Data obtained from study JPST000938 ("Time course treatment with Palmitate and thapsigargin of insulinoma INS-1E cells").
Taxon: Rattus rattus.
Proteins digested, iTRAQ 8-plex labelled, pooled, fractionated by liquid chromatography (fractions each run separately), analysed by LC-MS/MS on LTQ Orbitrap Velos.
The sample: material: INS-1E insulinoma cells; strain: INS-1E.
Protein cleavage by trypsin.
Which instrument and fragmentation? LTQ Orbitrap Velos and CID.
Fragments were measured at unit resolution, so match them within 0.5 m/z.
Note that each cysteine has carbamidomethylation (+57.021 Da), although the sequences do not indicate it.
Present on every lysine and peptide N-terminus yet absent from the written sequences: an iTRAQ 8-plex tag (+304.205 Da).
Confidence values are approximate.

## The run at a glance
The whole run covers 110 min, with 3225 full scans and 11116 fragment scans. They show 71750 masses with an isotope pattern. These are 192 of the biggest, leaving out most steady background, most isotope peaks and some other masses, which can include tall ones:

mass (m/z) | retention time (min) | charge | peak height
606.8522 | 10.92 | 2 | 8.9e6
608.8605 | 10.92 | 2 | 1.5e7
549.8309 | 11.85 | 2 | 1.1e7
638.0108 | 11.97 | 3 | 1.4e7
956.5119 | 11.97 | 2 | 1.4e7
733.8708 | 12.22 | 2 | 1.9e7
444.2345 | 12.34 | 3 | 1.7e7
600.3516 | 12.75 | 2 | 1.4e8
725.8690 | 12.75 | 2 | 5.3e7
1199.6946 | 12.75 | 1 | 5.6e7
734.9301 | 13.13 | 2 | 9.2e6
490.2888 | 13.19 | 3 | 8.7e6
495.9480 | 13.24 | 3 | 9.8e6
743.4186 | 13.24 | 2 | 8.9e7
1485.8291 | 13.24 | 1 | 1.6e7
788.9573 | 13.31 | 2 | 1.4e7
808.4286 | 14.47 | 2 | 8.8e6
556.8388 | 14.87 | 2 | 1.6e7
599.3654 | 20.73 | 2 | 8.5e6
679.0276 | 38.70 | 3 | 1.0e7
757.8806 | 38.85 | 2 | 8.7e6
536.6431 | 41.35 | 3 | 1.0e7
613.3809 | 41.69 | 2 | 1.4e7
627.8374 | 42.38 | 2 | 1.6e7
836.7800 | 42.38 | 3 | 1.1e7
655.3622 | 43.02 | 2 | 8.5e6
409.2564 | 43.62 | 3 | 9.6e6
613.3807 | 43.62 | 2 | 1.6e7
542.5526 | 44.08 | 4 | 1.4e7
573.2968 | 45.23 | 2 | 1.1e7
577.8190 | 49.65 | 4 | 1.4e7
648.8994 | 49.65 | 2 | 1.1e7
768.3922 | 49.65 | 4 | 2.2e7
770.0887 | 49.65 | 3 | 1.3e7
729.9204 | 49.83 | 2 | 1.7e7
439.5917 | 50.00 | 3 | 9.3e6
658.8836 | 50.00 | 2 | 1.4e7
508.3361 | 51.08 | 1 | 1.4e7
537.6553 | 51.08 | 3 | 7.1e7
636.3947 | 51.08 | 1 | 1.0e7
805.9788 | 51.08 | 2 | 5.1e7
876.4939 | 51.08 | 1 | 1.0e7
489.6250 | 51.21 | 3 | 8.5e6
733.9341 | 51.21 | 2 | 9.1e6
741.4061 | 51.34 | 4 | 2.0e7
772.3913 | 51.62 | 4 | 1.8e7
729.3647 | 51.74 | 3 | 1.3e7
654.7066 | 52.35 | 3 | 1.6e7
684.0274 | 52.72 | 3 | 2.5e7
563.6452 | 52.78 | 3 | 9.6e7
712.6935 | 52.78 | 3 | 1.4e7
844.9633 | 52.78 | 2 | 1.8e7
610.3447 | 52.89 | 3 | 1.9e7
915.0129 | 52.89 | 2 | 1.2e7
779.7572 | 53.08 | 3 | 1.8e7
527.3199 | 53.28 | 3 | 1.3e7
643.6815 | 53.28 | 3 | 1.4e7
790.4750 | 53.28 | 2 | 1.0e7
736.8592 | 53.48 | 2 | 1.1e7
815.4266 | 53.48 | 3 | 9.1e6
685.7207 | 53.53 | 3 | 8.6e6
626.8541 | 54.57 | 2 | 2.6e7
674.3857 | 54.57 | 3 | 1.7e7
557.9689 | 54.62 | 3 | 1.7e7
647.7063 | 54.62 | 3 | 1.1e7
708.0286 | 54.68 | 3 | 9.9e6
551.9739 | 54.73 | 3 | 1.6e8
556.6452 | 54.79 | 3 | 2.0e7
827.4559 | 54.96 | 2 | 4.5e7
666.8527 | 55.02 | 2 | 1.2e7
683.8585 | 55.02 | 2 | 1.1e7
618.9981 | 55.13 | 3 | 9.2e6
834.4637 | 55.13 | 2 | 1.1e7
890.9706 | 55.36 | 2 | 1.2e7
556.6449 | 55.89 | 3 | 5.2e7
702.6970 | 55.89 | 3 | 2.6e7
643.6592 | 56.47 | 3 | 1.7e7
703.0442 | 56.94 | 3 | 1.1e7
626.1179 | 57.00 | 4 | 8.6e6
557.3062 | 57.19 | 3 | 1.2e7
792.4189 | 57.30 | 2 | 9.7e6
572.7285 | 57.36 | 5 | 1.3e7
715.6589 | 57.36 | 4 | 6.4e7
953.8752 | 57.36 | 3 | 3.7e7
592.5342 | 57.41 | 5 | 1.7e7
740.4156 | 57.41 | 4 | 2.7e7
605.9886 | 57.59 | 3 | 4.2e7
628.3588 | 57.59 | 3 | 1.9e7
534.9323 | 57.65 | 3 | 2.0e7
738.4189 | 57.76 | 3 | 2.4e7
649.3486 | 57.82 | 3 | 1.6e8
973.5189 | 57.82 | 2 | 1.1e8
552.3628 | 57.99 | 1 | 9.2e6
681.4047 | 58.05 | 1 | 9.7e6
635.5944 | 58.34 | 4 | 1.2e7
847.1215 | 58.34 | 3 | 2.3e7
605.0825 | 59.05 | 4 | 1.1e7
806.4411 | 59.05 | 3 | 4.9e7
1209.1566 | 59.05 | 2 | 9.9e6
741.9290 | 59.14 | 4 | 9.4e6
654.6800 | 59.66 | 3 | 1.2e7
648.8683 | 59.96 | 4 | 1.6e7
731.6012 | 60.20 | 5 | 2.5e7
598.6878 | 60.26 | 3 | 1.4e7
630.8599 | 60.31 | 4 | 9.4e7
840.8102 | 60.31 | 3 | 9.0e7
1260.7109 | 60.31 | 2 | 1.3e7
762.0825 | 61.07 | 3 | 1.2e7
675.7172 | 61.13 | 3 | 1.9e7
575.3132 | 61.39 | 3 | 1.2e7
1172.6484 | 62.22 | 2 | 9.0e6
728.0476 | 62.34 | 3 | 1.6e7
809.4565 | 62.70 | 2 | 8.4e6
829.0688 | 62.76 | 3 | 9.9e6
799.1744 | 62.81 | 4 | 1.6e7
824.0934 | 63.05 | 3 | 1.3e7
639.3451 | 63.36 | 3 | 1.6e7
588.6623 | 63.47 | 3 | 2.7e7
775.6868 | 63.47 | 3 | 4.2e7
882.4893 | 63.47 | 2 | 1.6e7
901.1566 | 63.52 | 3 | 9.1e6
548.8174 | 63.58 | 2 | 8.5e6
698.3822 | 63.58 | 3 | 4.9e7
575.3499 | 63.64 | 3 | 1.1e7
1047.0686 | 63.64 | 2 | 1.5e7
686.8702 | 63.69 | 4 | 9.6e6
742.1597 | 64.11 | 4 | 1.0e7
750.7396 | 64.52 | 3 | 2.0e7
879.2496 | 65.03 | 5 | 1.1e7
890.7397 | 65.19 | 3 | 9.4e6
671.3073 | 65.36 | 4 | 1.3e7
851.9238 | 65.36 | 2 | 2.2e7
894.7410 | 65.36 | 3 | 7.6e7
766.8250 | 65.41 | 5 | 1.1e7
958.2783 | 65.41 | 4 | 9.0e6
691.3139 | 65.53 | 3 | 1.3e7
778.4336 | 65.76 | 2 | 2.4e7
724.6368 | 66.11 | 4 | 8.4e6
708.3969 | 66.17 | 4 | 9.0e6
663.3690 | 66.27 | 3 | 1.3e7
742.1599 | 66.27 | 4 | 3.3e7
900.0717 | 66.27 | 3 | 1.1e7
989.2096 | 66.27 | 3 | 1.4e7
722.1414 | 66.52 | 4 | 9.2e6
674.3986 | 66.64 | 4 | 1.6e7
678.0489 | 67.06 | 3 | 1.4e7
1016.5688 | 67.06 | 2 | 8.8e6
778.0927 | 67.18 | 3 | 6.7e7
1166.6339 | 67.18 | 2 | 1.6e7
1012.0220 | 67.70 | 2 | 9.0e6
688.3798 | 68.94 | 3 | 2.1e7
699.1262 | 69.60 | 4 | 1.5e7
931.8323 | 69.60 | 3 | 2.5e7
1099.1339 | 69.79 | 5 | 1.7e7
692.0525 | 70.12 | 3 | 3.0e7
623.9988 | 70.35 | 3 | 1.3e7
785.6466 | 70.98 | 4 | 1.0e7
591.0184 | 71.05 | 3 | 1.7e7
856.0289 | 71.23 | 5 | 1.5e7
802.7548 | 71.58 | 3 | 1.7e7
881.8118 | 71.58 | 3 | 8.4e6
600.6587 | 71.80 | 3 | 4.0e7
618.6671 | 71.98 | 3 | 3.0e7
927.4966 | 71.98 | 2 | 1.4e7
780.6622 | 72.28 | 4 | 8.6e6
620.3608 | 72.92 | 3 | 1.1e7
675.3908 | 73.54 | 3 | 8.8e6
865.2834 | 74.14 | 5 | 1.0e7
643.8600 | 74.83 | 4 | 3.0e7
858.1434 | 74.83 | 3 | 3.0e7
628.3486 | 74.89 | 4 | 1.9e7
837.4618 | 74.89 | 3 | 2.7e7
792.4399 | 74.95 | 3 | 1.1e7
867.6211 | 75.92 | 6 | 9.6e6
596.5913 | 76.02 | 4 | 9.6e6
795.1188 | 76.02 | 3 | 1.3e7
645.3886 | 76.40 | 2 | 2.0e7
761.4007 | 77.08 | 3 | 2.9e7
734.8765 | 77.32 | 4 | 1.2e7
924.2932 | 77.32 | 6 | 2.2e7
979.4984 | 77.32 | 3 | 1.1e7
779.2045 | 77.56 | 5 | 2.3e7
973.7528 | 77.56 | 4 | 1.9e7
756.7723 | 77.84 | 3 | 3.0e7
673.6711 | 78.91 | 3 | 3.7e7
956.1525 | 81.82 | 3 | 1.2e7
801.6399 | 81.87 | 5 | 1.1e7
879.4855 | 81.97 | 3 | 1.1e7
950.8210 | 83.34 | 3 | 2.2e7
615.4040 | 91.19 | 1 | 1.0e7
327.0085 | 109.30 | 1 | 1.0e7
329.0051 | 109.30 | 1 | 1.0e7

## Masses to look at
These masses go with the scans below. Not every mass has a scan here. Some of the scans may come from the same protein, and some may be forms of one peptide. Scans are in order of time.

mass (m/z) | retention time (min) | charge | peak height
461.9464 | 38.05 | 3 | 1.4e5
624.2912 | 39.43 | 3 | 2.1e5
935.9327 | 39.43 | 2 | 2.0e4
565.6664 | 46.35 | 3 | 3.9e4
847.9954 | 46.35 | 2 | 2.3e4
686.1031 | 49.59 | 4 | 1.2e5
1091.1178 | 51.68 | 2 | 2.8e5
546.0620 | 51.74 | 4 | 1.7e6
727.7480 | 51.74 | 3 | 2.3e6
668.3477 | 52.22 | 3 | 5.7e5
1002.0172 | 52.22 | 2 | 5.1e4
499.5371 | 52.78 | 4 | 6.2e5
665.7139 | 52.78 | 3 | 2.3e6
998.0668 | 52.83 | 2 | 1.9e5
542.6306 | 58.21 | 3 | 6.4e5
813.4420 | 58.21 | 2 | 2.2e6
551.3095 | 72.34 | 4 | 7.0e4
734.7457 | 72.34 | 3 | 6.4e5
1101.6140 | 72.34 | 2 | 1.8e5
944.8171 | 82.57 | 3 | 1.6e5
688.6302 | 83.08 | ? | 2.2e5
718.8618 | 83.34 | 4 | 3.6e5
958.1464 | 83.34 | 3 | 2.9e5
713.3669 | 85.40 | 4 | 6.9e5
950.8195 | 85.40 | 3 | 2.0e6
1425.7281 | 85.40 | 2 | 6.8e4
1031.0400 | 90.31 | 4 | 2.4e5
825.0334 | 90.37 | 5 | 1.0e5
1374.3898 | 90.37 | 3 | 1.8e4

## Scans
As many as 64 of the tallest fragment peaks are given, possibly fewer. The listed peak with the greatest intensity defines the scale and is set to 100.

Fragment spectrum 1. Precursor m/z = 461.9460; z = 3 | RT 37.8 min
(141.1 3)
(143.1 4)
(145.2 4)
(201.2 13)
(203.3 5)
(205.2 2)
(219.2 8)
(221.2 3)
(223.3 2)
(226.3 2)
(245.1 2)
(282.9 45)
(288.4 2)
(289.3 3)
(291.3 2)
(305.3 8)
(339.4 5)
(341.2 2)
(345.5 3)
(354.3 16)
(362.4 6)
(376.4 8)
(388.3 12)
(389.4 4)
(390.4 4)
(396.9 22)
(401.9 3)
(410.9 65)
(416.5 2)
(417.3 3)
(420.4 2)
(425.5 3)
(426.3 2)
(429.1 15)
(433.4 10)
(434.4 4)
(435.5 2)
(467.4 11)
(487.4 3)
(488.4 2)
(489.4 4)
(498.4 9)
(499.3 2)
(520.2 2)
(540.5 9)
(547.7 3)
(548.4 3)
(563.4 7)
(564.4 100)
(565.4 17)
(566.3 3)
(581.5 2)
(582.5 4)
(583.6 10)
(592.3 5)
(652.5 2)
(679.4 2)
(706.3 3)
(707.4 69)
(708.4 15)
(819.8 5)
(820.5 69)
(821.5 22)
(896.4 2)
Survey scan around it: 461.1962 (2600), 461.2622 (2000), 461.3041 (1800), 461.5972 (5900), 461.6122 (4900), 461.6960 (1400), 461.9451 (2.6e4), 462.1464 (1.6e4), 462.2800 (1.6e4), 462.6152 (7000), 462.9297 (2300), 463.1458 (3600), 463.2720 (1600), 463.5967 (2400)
Proposed peptide: ASEDIIK
Estimated probability: 60%
Other contenders: ASEDLLK, 5%; ASEDLIK, 5%; something unlisted, 30%
Leucine and isoleucine cannot be told apart here.
Ions assigned for the leading candidate:
mz,ion
564.4,y2
707.4,b4
820.5,b5
410.9,b5^2
282.9,y2^2
821.5,b5 iso1
396.9,y4^2
565.4,y2 iso1
354.3,b4^2
708.4,b4 iso1
467.4,b6^2
433.4,y1-H2O
376.4,b1
592.3,b3

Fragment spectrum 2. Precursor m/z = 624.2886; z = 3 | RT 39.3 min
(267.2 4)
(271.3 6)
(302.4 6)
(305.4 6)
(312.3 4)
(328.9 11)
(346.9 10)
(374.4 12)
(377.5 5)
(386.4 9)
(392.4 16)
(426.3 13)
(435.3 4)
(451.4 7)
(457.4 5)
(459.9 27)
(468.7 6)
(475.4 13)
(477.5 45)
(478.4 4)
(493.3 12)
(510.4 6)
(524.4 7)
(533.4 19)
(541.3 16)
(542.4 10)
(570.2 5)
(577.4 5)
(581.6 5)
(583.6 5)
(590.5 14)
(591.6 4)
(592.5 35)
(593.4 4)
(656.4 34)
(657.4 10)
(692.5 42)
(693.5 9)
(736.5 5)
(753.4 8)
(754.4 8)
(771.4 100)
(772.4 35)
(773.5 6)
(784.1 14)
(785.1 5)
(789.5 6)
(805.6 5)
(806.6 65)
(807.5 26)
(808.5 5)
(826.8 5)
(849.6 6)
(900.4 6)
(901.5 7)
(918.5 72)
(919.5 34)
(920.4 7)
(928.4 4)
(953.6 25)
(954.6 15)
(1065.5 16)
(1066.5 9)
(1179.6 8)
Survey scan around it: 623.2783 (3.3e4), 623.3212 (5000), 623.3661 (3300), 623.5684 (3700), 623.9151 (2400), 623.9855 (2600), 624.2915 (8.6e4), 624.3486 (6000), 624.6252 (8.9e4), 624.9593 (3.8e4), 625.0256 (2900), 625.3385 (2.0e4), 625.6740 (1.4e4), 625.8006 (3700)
Proposed peptide: STQANFFDDDNHR
Estimated probability: 99%
Ions assigned:
mz,ion
771.4,y6
918.5,y7
806.6,b5
477.5,b6^2
692.5,b4
772.4,y6 iso1
919.5,y7 iso1
656.4,y5
459.9,y7^2
807.5,b5 iso1
953.6,b6
533.4,y8^2
541.3,y4
1065.5,y8
392.4,b1
954.6,b6 iso1
590.5,y9^2
475.4,b2-H2O
426.3,y3
493.3,b2
328.9,y5^2
346.9,b4^2
657.4,y5 iso1
386.4,y6^2
693.5,b4 iso1
1066.5,y8 iso1
1179.6,y9
754.4,y6-NH3
753.4,y6-H2O
901.5,y7-NH3
900.4,y7-H2O
271.3,y4^2
789.5,b5-NH3
312.3,y2

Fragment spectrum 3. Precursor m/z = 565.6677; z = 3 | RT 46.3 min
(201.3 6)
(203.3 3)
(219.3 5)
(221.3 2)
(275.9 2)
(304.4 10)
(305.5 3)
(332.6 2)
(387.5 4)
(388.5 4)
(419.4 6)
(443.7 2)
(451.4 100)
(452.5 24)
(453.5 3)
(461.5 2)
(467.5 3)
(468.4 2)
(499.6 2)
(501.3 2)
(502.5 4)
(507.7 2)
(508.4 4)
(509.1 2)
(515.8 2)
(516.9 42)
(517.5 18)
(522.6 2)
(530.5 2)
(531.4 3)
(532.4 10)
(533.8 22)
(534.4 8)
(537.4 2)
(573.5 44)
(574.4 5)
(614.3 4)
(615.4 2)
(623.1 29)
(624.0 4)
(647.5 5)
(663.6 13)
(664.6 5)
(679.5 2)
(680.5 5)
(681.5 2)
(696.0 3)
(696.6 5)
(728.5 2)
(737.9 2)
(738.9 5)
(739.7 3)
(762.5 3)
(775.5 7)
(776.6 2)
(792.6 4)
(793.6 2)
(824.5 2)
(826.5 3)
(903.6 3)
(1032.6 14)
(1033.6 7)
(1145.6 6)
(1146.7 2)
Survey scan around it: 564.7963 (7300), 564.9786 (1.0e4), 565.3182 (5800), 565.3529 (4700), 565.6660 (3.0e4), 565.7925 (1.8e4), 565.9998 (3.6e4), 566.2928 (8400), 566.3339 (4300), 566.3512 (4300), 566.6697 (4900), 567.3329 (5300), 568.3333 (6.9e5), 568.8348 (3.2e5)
Proposed peptide: NLDQQELVK
Estimated probability: 99%
Ions assigned:
mz,ion
451.4,y1
573.5,b7^2
516.9,b6^2
623.1,b8^2
1032.6,b6
663.6,y3
532.4,b2
1033.6,b6 iso1
775.5,b4
1145.6,b7
419.4,b1
647.5,b3
664.6,y3 iso1
792.6,y4
903.6,b5
1146.7,b7 iso1
776.6,b4 iso1
793.6,y4 iso1

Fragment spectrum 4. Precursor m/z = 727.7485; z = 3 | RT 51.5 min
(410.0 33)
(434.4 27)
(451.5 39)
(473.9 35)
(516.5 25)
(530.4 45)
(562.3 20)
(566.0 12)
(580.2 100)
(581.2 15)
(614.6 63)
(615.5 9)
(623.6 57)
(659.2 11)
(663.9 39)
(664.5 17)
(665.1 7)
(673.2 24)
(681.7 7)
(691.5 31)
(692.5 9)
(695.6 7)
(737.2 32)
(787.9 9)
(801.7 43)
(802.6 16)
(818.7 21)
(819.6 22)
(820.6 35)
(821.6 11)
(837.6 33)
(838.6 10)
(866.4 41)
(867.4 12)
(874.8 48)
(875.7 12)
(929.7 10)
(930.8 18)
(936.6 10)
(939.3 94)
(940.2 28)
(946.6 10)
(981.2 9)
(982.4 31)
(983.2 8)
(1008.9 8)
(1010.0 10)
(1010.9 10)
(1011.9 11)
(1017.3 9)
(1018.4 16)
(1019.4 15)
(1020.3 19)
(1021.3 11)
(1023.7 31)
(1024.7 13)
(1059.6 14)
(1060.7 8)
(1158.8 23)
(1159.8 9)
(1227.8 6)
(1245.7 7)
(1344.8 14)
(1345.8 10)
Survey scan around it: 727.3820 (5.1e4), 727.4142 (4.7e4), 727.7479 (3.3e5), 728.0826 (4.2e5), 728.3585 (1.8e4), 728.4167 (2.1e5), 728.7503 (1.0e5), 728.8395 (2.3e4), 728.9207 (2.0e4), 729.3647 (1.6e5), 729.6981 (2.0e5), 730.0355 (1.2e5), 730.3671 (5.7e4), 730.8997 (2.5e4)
Proposed peptide: ELRDQIVSVQEEK
Estimated probability: 99%
Ions assigned:
mz,ion
580.2,b7^2
614.6,b8-H2O^2
623.6,b8^2
874.8,y12^2
530.4,b6^2
801.7,b11^2
866.4,b12^2
451.5,y1
473.9,b5^2
820.6,y4-NH3
837.6,y4
410.0,b4^2
737.2,b10^2
691.5,y3-H2O
1023.7,y6
434.4,b1
673.2,b9^2
1158.8,b7
819.6,y4-H2O
1344.8,b9
1059.6,b6
1024.7,y6 iso1
821.6,y4-NH3 iso1
838.6,y4 iso1
946.6,b5
936.6,y5
1345.8,b9 iso1
1159.8,b7 iso1
1060.7,b6 iso1
1245.7,b8
1227.8,b8-H2O

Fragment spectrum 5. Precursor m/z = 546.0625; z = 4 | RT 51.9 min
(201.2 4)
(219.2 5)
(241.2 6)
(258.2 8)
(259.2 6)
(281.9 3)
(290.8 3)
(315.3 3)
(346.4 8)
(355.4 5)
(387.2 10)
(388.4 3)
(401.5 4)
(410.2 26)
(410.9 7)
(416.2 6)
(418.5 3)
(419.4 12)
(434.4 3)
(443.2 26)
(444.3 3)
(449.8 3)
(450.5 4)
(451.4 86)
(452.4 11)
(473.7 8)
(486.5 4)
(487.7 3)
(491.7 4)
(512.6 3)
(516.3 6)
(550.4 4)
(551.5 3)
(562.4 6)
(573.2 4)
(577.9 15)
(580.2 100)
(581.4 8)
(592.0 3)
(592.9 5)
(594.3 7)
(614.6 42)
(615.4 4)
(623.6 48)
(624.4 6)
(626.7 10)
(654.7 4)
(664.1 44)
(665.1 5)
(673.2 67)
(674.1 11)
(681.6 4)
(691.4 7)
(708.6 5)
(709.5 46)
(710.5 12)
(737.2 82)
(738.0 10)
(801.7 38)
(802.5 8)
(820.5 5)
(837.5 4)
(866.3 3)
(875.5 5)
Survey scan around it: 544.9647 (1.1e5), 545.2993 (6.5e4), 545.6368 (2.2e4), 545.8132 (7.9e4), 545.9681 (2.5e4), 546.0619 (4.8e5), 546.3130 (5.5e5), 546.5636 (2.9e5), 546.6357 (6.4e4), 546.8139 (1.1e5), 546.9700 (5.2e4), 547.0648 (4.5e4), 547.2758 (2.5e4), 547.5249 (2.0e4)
Same neutral mass as scan 4, in a different charge state and at about the same time. Recurring here: that scan's b4^2, b8^2, b9^2, b10^2, b11^2, y1 and y4.
Proposed peptide: ELRDQIVSVQEEK
Estimated probability: 99%
Ions assigned:
mz,ion
580.2,b7^2 or y2
451.4,y1
737.2,b10^2
673.2,b9^2
623.6,b8^2
709.5,y3
664.1,b9-H2O^2
614.6,b8-H2O^2
801.7,b11^2
410.2,b4^2
710.5,y3 iso1
419.4,y4^2
452.4,y1 iso1
691.4,y3-H2O
837.5,y4

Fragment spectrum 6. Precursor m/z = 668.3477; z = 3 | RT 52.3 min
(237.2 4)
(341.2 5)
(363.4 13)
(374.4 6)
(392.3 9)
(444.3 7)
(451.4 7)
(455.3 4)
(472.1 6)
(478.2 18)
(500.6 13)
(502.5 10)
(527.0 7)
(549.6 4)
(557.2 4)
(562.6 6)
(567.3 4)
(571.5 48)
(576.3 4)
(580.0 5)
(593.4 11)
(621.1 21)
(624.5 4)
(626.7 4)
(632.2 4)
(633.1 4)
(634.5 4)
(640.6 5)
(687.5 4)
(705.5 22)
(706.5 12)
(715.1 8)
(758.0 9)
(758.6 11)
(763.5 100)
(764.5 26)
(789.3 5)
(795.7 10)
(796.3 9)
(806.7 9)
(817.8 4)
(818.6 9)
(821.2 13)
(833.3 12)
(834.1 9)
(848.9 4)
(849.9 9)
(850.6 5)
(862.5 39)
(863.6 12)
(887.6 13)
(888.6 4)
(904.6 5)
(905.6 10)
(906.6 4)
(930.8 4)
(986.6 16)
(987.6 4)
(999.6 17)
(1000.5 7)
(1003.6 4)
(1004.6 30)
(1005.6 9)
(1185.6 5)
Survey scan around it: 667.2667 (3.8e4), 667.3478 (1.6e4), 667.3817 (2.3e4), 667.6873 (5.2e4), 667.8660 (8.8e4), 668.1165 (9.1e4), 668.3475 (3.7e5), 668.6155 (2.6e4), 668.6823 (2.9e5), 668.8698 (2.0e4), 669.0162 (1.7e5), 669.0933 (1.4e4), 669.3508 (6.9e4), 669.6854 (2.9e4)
Proposed peptide: SPSEISVHVGIDDTSR
Estimated probability: 99%
Ions assigned:
mz,ion
763.5,y7
571.5,b8^2
862.5,y8
1004.6,b7
764.5,y7 iso1
705.5,b4
621.1,b9^2
478.2,y4
999.6,y9
986.6,b7-H2O
363.4,y3
821.2,b13^2
500.6,y9^2
887.6,b6-H2O
863.6,y8 iso1
706.5,y6
593.4,y5
905.6,b6
392.3,b1
758.0,y14^2
818.6,b5
806.7,y15^2
1005.6,b7 iso1
1000.5,y9 iso1
562.6,b8-H2O^2
640.6,b10-H2O^2
1185.6,y11
987.6,b7-H2O iso1
888.6,b6-H2O iso1
906.6,b6 iso1
687.5,b4-H2O

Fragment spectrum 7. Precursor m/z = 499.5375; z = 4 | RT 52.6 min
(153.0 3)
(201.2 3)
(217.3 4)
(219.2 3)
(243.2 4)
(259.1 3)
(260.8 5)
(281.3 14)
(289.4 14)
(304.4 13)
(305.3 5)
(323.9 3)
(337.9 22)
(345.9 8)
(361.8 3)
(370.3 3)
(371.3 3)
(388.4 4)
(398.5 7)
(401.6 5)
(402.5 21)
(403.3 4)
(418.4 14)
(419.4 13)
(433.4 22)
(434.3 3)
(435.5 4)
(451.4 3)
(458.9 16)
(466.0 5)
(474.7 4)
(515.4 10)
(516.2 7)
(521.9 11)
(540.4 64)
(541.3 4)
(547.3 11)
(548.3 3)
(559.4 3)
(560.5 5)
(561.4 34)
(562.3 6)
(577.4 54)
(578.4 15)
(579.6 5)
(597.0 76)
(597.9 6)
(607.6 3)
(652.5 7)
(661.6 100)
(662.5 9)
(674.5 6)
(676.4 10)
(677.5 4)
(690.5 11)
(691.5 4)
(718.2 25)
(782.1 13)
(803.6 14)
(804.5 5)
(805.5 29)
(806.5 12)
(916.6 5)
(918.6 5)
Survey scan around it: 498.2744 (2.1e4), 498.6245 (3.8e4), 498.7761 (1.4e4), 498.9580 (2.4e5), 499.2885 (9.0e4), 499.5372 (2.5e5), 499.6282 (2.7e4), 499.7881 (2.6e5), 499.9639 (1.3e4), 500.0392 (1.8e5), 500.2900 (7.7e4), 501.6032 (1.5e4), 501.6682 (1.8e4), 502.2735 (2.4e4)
Proposed peptide: QQLELLEDDKR
Estimated probability: 99%
Ions assigned:
mz,ion
661.6,y8^2
597.0,y7^2
540.4,y6^2
561.4,b2
718.2,y9^2
433.4,b1
337.9,b3^2
402.5,b4^2
458.9,b5^2
803.6,b4
281.3,b2^2
304.4,y2^2
782.1,y10^2
521.9,y10^3
515.4,b6^2
562.3,b2 iso1
674.5,b3
804.5,b4 iso1
916.6,b5
434.3,b1 iso1
607.6,y2

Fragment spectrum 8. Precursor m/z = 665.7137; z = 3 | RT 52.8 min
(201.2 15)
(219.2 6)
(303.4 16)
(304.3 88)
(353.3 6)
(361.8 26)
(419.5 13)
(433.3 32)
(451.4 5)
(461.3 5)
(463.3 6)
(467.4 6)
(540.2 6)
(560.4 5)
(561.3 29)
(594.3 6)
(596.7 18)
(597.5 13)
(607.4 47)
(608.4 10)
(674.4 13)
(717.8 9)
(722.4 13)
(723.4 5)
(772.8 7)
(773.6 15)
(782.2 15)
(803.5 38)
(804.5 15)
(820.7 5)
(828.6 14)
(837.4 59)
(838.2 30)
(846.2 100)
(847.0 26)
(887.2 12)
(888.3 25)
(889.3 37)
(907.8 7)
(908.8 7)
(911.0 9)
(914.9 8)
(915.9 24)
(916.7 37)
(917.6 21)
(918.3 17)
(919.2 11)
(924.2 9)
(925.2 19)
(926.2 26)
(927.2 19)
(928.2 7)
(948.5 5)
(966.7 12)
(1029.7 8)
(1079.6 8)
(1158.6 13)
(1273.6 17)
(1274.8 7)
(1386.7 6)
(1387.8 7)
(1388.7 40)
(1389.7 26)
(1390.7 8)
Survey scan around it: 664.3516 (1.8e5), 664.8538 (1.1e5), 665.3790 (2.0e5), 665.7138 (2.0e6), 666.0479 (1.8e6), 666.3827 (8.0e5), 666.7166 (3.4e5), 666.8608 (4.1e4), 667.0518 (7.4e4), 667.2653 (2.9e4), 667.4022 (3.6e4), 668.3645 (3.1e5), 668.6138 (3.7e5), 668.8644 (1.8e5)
Same neutral mass as scan 7, in a different charge state and at about the same time. Shared peaks include scan 7's b4, b5, y2, y2^2, y6^2, y7^2, y9^2 and y10^2.
Proposed peptide: QQLELLEDDKR
Estimated probability: 99%
Ions assigned:
mz,ion
304.3,y2^2
837.4,y4
607.4,y2
1388.7,b9
803.5,b4
916.7,b5
433.3,b1
838.2,y4 iso1
561.3,b2
361.8,y3^2
1389.7,b9 iso1
917.6,b5 iso1
596.7,y7^2
1273.6,b8
804.5,b4 iso1
782.2,y10^2
674.4,b3
1158.6,b7
722.4,y3
608.4,y2 iso1
717.8,y9^2
911.0,b10^2
1029.7,b6
1079.6,y6
1274.8,b8 iso1
540.2,y6^2
723.4,y3 iso1
948.5,y5-H2O

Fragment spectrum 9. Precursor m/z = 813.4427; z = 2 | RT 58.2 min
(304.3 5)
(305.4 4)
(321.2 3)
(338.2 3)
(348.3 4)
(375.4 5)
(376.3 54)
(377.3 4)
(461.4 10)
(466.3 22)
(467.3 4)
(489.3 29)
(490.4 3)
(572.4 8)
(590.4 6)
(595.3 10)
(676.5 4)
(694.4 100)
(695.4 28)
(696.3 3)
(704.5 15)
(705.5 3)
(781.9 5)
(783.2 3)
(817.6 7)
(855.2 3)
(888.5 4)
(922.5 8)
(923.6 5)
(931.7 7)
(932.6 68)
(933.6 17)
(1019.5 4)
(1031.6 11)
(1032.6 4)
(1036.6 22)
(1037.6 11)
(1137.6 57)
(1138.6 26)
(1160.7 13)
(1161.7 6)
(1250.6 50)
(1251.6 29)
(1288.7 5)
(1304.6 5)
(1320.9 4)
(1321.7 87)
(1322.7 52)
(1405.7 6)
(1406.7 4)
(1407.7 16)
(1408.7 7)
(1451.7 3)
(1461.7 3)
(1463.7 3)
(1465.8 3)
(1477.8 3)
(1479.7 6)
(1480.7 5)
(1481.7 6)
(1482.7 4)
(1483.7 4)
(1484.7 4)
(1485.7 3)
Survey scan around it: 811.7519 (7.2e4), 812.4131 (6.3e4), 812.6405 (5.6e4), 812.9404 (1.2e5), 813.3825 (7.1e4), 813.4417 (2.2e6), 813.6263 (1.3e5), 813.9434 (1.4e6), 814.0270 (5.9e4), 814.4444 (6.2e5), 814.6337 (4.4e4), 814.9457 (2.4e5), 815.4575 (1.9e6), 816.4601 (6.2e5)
Proposed peptide: AITNLDVEQYR
Estimated probability: 99%
Ions assigned:
mz,ion
694.4,y5
932.6,b6
1137.6,y9
376.3,b1
1250.6,y10
489.3,b2
1251.6,y10 iso1
695.4,y5 iso1
1138.6,y9 iso1
1036.6,y8
466.3,y3
933.6,b6 iso1
704.5,b4
1160.7,b8
1031.6,b7
1037.6,y8 iso1
461.4,a2
595.3,y4
922.5,y7
572.4,b3-H2O
817.6,b5
590.4,b3
1161.7,b8 iso1
1288.7,b9
923.6,y7 iso1
467.3,y3 iso1
1032.6,b7 iso1
377.3,b1 iso1
348.3,a1
1019.5,y8-NH3
490.4,b2 iso1
705.5,b4 iso1
338.2,y2
1451.7,b10
321.2,y2-NH3

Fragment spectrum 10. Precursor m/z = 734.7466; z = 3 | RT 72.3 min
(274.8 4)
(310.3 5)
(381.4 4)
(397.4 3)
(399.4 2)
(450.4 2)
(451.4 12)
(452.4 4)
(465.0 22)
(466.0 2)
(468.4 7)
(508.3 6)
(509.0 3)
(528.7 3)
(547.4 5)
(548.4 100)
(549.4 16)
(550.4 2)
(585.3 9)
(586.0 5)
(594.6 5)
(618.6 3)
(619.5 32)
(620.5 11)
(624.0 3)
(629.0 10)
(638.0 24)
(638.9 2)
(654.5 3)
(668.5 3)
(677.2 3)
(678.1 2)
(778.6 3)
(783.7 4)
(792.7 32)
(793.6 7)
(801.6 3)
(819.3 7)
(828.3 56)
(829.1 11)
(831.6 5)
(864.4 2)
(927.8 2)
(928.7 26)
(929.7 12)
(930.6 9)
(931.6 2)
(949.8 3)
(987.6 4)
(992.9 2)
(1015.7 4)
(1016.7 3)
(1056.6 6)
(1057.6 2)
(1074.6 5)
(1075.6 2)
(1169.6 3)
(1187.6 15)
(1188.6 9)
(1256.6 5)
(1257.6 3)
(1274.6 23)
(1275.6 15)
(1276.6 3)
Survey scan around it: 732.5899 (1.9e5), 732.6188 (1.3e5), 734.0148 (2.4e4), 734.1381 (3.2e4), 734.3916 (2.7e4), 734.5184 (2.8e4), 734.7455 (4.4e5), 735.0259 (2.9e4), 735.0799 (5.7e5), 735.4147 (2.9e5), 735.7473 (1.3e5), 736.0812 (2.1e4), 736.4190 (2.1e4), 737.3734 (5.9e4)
Proposed peptide: SFDFEGSLSPVIAPK
Estimated probability: 99%
Ions assigned:
mz,ion
548.4,y2
828.3,b13^2
619.5,y3
792.7,b12^2
928.7,y6
638.0,b9^2
1274.6,b9
465.0,y6^2
549.4,y2 iso1
1275.6,b9 iso1
1187.6,b8
929.7,y6 iso1
451.4,y1
620.5,y3 iso1
629.0,b9-H2O^2
585.3,b8-H2O^2
1188.6,b8 iso1
508.3,y7^2
1056.6,b7-H2O
1074.6,b7
310.3,y3^2
831.6,y5
1015.7,y7
987.6,b6
274.8,y2^2
452.4,y1 iso1
801.6,b4
1016.7,y7 iso1
654.5,b3
1169.6,b8-H2O
1075.6,b7 iso1
1057.6,b7-H2O iso1

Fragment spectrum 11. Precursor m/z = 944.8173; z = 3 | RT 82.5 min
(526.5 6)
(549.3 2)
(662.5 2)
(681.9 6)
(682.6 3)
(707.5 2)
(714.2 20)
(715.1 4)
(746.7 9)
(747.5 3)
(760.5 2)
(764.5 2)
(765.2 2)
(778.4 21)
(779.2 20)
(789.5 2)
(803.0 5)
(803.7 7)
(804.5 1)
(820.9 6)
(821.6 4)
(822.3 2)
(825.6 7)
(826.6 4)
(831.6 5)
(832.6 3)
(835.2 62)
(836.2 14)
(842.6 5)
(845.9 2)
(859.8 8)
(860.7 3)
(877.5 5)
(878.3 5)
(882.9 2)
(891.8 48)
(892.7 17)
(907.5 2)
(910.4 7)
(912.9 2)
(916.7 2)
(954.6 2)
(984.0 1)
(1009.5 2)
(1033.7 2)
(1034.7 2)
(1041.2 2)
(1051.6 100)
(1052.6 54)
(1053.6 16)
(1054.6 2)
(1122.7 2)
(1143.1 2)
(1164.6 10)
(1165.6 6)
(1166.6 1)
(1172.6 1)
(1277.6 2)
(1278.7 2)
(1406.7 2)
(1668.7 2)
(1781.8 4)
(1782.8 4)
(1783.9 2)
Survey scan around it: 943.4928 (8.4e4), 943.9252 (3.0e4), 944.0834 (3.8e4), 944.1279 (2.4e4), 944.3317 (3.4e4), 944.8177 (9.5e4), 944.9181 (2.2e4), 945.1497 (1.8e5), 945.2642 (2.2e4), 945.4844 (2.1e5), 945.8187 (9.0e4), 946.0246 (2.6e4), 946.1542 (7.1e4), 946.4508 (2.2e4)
Proposed peptide: RVFIM(ox)DSCD(-h2o)ELIPEYLNFIR
Estimated probability: 45%
Other contenders: RVFIM(ox)D(-h2o)SCDELIPEYLNFIR, 25%; RVFIM(ox)DS(-h2o)CDELIPEYLNFIR, 15%
The peaks do not settle the modification site.
Ions assigned for the leading candidate:
mz,ion
1051.6,y8
835.2,b11^2
1052.6,y8 iso1
891.8,b12^2
778.4,b10^2
714.2,b9^2
1164.6,y9
803.7,b4-NH3
825.6,y6
526.5,y8^2
1165.6,y9 iso1
826.6,y6 iso1
1782.8,b12 iso1
1781.8,b12
1034.7,y8-NH3
662.5,y5
804.5,b4-NH3 iso1

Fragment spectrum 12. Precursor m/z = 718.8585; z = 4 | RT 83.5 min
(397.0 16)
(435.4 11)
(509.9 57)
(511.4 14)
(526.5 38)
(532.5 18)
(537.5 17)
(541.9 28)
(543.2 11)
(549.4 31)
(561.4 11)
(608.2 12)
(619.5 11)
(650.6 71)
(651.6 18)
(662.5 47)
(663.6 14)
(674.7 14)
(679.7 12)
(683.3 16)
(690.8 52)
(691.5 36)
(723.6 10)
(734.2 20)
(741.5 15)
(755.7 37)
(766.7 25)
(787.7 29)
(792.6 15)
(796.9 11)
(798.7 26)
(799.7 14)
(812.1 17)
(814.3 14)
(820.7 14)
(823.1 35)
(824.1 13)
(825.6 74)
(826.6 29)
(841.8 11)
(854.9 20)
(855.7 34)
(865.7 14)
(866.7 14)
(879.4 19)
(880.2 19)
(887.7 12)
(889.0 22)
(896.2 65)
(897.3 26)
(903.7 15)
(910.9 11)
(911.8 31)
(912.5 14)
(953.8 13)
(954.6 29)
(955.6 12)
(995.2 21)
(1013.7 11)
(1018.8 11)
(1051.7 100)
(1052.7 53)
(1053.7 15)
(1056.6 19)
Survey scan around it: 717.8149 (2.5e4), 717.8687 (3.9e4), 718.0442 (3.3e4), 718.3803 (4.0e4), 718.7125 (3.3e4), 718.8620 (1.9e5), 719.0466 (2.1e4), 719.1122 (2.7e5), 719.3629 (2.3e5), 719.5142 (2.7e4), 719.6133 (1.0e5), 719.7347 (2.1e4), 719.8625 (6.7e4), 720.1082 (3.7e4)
Proposed peptide: RVFIM(ox)DSCDELIPEYLNFIR plus a sodium ion in place of a proton (+21.982 Da), site not determined
Estimated probability: 90%
Ions assigned:
mz,ion
1051.7,y8
825.6,y6
896.2,y14^2
1052.7,y8 iso1
662.5,y5
526.5,y8^2
549.4,y4
911.8,b12^2
826.6,y6 iso1
954.6,y7
541.9,b6^2
798.7,b10^2
854.9,b11^2
792.6,a4
663.6,y5 iso1
953.8,y15^2
955.6,y7 iso1
435.4,y3

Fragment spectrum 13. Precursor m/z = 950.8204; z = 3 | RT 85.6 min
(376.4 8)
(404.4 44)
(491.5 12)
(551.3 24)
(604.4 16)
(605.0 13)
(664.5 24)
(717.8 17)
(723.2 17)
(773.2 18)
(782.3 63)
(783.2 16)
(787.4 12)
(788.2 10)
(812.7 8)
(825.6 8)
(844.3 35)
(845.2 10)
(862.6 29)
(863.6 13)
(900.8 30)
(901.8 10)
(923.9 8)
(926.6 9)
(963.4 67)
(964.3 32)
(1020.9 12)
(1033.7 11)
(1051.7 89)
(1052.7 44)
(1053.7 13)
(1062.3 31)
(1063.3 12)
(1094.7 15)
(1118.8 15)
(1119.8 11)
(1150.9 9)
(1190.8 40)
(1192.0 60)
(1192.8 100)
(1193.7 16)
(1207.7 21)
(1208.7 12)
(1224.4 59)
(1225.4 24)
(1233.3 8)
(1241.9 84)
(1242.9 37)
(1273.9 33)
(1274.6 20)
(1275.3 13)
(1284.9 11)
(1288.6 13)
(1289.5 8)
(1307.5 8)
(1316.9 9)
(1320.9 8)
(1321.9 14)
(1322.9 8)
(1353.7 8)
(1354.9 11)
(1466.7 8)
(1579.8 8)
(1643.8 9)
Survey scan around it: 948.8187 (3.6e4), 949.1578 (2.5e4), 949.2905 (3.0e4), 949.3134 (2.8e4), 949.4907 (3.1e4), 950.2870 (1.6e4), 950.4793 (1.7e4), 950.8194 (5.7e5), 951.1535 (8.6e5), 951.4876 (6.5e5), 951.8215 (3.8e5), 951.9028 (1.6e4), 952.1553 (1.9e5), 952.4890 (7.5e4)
Proposed peptide: VFIM(ox)DSCDELIPEYLNFIRGV
Estimated probability: 98%
Ions assigned:
mz,ion
963.4,y16^2
782.3,y13^2
1224.4,y20^2
404.4,b1
551.3,b2
664.5,b3
1207.7,y10
773.2,y13-H2O^2
717.8,y12^2
604.4,y10^2
1288.6,b8
1208.7,y10 iso1
491.5,y8^2
1020.9,y17^2
1150.9,y19^2
1643.8,b11
926.6,b5
376.4,a1
1320.9,y11
1289.5,b8 iso1

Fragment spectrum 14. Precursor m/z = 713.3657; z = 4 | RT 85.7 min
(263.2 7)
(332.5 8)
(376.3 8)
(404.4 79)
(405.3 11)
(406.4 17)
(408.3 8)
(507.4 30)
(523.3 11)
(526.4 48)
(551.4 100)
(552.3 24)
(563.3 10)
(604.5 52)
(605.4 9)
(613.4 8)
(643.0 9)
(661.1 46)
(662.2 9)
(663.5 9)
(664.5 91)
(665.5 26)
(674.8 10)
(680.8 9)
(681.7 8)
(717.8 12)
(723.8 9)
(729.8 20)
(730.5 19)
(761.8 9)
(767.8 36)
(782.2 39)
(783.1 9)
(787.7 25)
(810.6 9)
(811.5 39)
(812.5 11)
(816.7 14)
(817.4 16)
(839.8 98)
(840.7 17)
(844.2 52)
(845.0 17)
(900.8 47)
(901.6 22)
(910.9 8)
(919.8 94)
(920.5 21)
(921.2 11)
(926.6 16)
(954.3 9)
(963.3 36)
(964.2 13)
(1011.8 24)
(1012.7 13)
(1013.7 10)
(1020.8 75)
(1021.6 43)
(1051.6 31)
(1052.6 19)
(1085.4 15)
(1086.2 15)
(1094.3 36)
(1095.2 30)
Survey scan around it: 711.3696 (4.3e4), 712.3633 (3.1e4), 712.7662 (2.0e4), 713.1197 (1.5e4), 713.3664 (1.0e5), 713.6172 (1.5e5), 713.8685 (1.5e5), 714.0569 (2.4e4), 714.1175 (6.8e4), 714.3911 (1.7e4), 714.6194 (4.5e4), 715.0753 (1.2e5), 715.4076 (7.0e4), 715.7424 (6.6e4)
Same neutral mass as scan 13, at another charge and at about the same time. The peaks in common include that scan's b2, b3, b5, y10^2, y12^2, y13^2, y16^2 and y17^2.
Proposed peptide: VFIM(ox)DSCDELIPEYLNFIRGV
Estimated probability: 99%
Ions assigned:
mz,ion
551.4,b2
839.8,y14^2
919.8,y15^2
664.5,b3
404.4,b1
1020.8,y17^2
604.5,y10^2
661.1,y11^2
811.5,b4
782.2,y13^2
963.3,y16^2
1094.3,y18^2
665.5,b3 iso1
552.3,b2 iso1
926.6,b5
717.8,y12^2
812.5,b4 iso1
405.3,b1 iso1
523.3,a2
376.3,a1
332.5,b3^2

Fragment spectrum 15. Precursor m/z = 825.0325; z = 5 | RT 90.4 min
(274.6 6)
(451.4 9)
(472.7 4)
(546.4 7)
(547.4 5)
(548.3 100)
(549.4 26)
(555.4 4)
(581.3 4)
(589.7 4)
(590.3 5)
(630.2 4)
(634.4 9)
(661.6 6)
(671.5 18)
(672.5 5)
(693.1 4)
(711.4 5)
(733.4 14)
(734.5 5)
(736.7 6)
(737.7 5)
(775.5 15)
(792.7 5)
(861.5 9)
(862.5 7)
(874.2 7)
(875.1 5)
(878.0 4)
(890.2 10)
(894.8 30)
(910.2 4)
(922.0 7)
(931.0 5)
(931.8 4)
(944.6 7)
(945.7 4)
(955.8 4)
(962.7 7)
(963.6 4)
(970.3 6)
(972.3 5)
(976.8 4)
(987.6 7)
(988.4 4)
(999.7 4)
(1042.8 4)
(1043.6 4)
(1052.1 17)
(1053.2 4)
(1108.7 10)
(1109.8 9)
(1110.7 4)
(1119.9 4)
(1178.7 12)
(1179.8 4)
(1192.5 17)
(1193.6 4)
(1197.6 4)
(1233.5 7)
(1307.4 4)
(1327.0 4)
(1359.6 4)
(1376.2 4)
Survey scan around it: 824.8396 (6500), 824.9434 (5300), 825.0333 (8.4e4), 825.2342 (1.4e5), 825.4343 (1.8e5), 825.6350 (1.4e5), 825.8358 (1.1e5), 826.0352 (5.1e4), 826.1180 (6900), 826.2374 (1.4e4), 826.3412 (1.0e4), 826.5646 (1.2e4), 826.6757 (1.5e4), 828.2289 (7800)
Proposed peptide: EEAVQTFSYLCDLIESNHPIVLGPNNTNLPK
Estimated probability: 90%
Ions assigned:
mz,ion
548.3,y2
549.4,y2 iso1
1052.1,b15^2
775.5,y4
733.4,b4
1178.7,b8-H2O or y19-H2O^2
451.4,y1
634.4,b3
861.5,b5
962.7,b6
661.6,y3
734.5,b4 iso1
963.6,b6 iso1

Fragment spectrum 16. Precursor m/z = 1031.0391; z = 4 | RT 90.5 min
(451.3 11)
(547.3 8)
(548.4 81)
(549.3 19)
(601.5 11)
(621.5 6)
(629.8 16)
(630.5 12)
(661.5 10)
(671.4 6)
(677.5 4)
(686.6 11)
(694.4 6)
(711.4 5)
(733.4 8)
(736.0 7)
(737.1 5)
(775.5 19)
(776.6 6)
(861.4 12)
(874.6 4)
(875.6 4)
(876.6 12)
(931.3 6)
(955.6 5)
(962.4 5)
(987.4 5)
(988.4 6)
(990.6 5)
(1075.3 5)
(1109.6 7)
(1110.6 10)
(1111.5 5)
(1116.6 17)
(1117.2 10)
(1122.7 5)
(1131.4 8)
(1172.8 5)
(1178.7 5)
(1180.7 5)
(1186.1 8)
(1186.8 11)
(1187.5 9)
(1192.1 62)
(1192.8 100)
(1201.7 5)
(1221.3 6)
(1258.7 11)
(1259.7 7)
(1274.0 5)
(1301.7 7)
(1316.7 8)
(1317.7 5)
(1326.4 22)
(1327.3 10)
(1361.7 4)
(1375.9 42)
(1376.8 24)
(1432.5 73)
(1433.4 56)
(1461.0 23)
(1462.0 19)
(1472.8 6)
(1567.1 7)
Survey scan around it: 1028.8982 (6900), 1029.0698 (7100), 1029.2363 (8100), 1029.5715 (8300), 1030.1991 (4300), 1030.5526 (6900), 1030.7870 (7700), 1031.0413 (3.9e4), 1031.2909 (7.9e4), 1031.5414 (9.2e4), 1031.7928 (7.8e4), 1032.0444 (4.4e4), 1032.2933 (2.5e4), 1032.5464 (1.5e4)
Same neutral mass as scan 15, at another charge and at about the same time. Shared peaks include scan 15's b4, b5, b6, y1, y2, y3 and y4.
Proposed peptide: EEAVQTFSYLCDLIESNHPIVLGPNNTNLPK
Estimated probability: 99%
Ions assigned:
mz,ion
548.4,y2
1432.5,b22^2
1375.9,b21^2
1461.0,b23^2
1326.4,b20^2
549.3,y2 iso1
775.5,y4
629.8,y9^2
861.4,b5
876.6,y5
601.5,y8^2
451.3,y1
686.6,y10^2
1258.7,y9
661.5,y3
1187.5,y19^2 or y29^3
1131.4,y18^2
733.4,b4
736.0,y11^2
1109.6,b7
1259.7,y9 iso1
1221.3,b18^2
1472.8,b10
776.6,y4 iso1
962.4,b6
1201.7,y8
990.6,y6

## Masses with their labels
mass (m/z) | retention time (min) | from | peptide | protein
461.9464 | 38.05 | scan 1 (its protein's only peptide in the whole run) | ASEDIIK (uncertain) | Ablim1, if the peptide is right (rests on one peptide)
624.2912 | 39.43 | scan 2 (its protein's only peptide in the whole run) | STQANFFDDDNHR | Smg1 (rests on one peptide)
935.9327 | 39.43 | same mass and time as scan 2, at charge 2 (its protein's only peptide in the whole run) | STQANFFDDDNHR | Smg1 (rests on one peptide)
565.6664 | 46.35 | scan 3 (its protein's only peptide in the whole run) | NLDQQELVK | Rnf166 (rests on one peptide)
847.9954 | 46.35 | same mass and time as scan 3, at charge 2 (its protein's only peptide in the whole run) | NLDQQELVK | Rnf166 (rests on one peptide)
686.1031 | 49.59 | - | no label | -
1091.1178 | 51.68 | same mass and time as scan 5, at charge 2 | ELRDQIVSVQEEK | Shtn1
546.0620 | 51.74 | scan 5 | ELRDQIVSVQEEK | Shtn1
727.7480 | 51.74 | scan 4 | ELRDQIVSVQEEK | Shtn1
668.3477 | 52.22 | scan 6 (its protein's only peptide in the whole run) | SPSEISVHVGIDDTSR | Atp7a (rests on one peptide)
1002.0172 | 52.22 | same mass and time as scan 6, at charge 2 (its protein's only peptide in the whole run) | SPSEISVHVGIDDTSR | Atp7a (rests on one peptide)
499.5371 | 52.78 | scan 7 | QQLELLEDDKR | Shtn1
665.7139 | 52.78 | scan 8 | QQLELLEDDKR | Shtn1
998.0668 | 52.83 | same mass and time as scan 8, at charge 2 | QQLELLEDDKR | Shtn1
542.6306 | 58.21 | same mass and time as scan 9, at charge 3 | AITNLDVEQYR | Gpd2
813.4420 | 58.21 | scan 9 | AITNLDVEQYR | Gpd2
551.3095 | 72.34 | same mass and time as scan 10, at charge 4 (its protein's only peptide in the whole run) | SFDFEGSLSPVIAPK | Anapc1 (rests on one peptide)
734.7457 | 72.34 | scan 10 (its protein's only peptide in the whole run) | SFDFEGSLSPVIAPK | Anapc1 (rests on one peptide)
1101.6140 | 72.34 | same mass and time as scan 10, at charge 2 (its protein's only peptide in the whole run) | SFDFEGSLSPVIAPK | Anapc1 (rests on one peptide)
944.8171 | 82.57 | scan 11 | RVFIM(ox)DSCD(-h2o)ELIPEYLNFIR (site uncertain) | Hsp90ab1
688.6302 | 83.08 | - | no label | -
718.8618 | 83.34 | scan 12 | RVFIM(ox)DSCDELIPEYLNFIR plus a sodium ion in place of a proton (+21.982 Da), site not determined | Hsp90ab1
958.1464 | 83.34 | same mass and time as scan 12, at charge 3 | RVFIM(ox)DSCDELIPEYLNFIR, carrying a sodium ion in place of a proton (+21.982 Da) at an undetermined site | Hsp90ab1
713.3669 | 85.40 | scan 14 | VFIM(ox)DSCDELIPEYLNFIRGV | Hsp90ab1
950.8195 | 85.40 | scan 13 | VFIM(ox)DSCDELIPEYLNFIRGV | Hsp90ab1
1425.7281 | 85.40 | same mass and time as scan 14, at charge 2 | VFIM(ox)DSCDELIPEYLNFIRGV | Hsp90ab1
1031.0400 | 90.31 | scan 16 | EEAVQTFSYLCDLIESNHPIVLGPNNTNLPK | Ipo5
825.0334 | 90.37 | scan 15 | EEAVQTFSYLCDLIESNHPIVLGPNNTNLPK | Ipo5
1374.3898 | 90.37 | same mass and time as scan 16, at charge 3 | EEAVQTFSYLCDLIESNHPIVLGPNNTNLPK | Ipo5

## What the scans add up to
- Scans 4, 5, 7 and 8: 2 peptides of Shootin-1 (Shtn1, A0MZ67, Rattus norvegicus). These scans cover residues 146-158 and 308-318 of its 633 residues.
- Scans 11, 12, 13 and 14: 2 peptides of Heat shock protein HSP 90-beta (Hsp90ab1, P34058, Rattus norvegicus). These scans cover residues 359-380 of its 724 residues.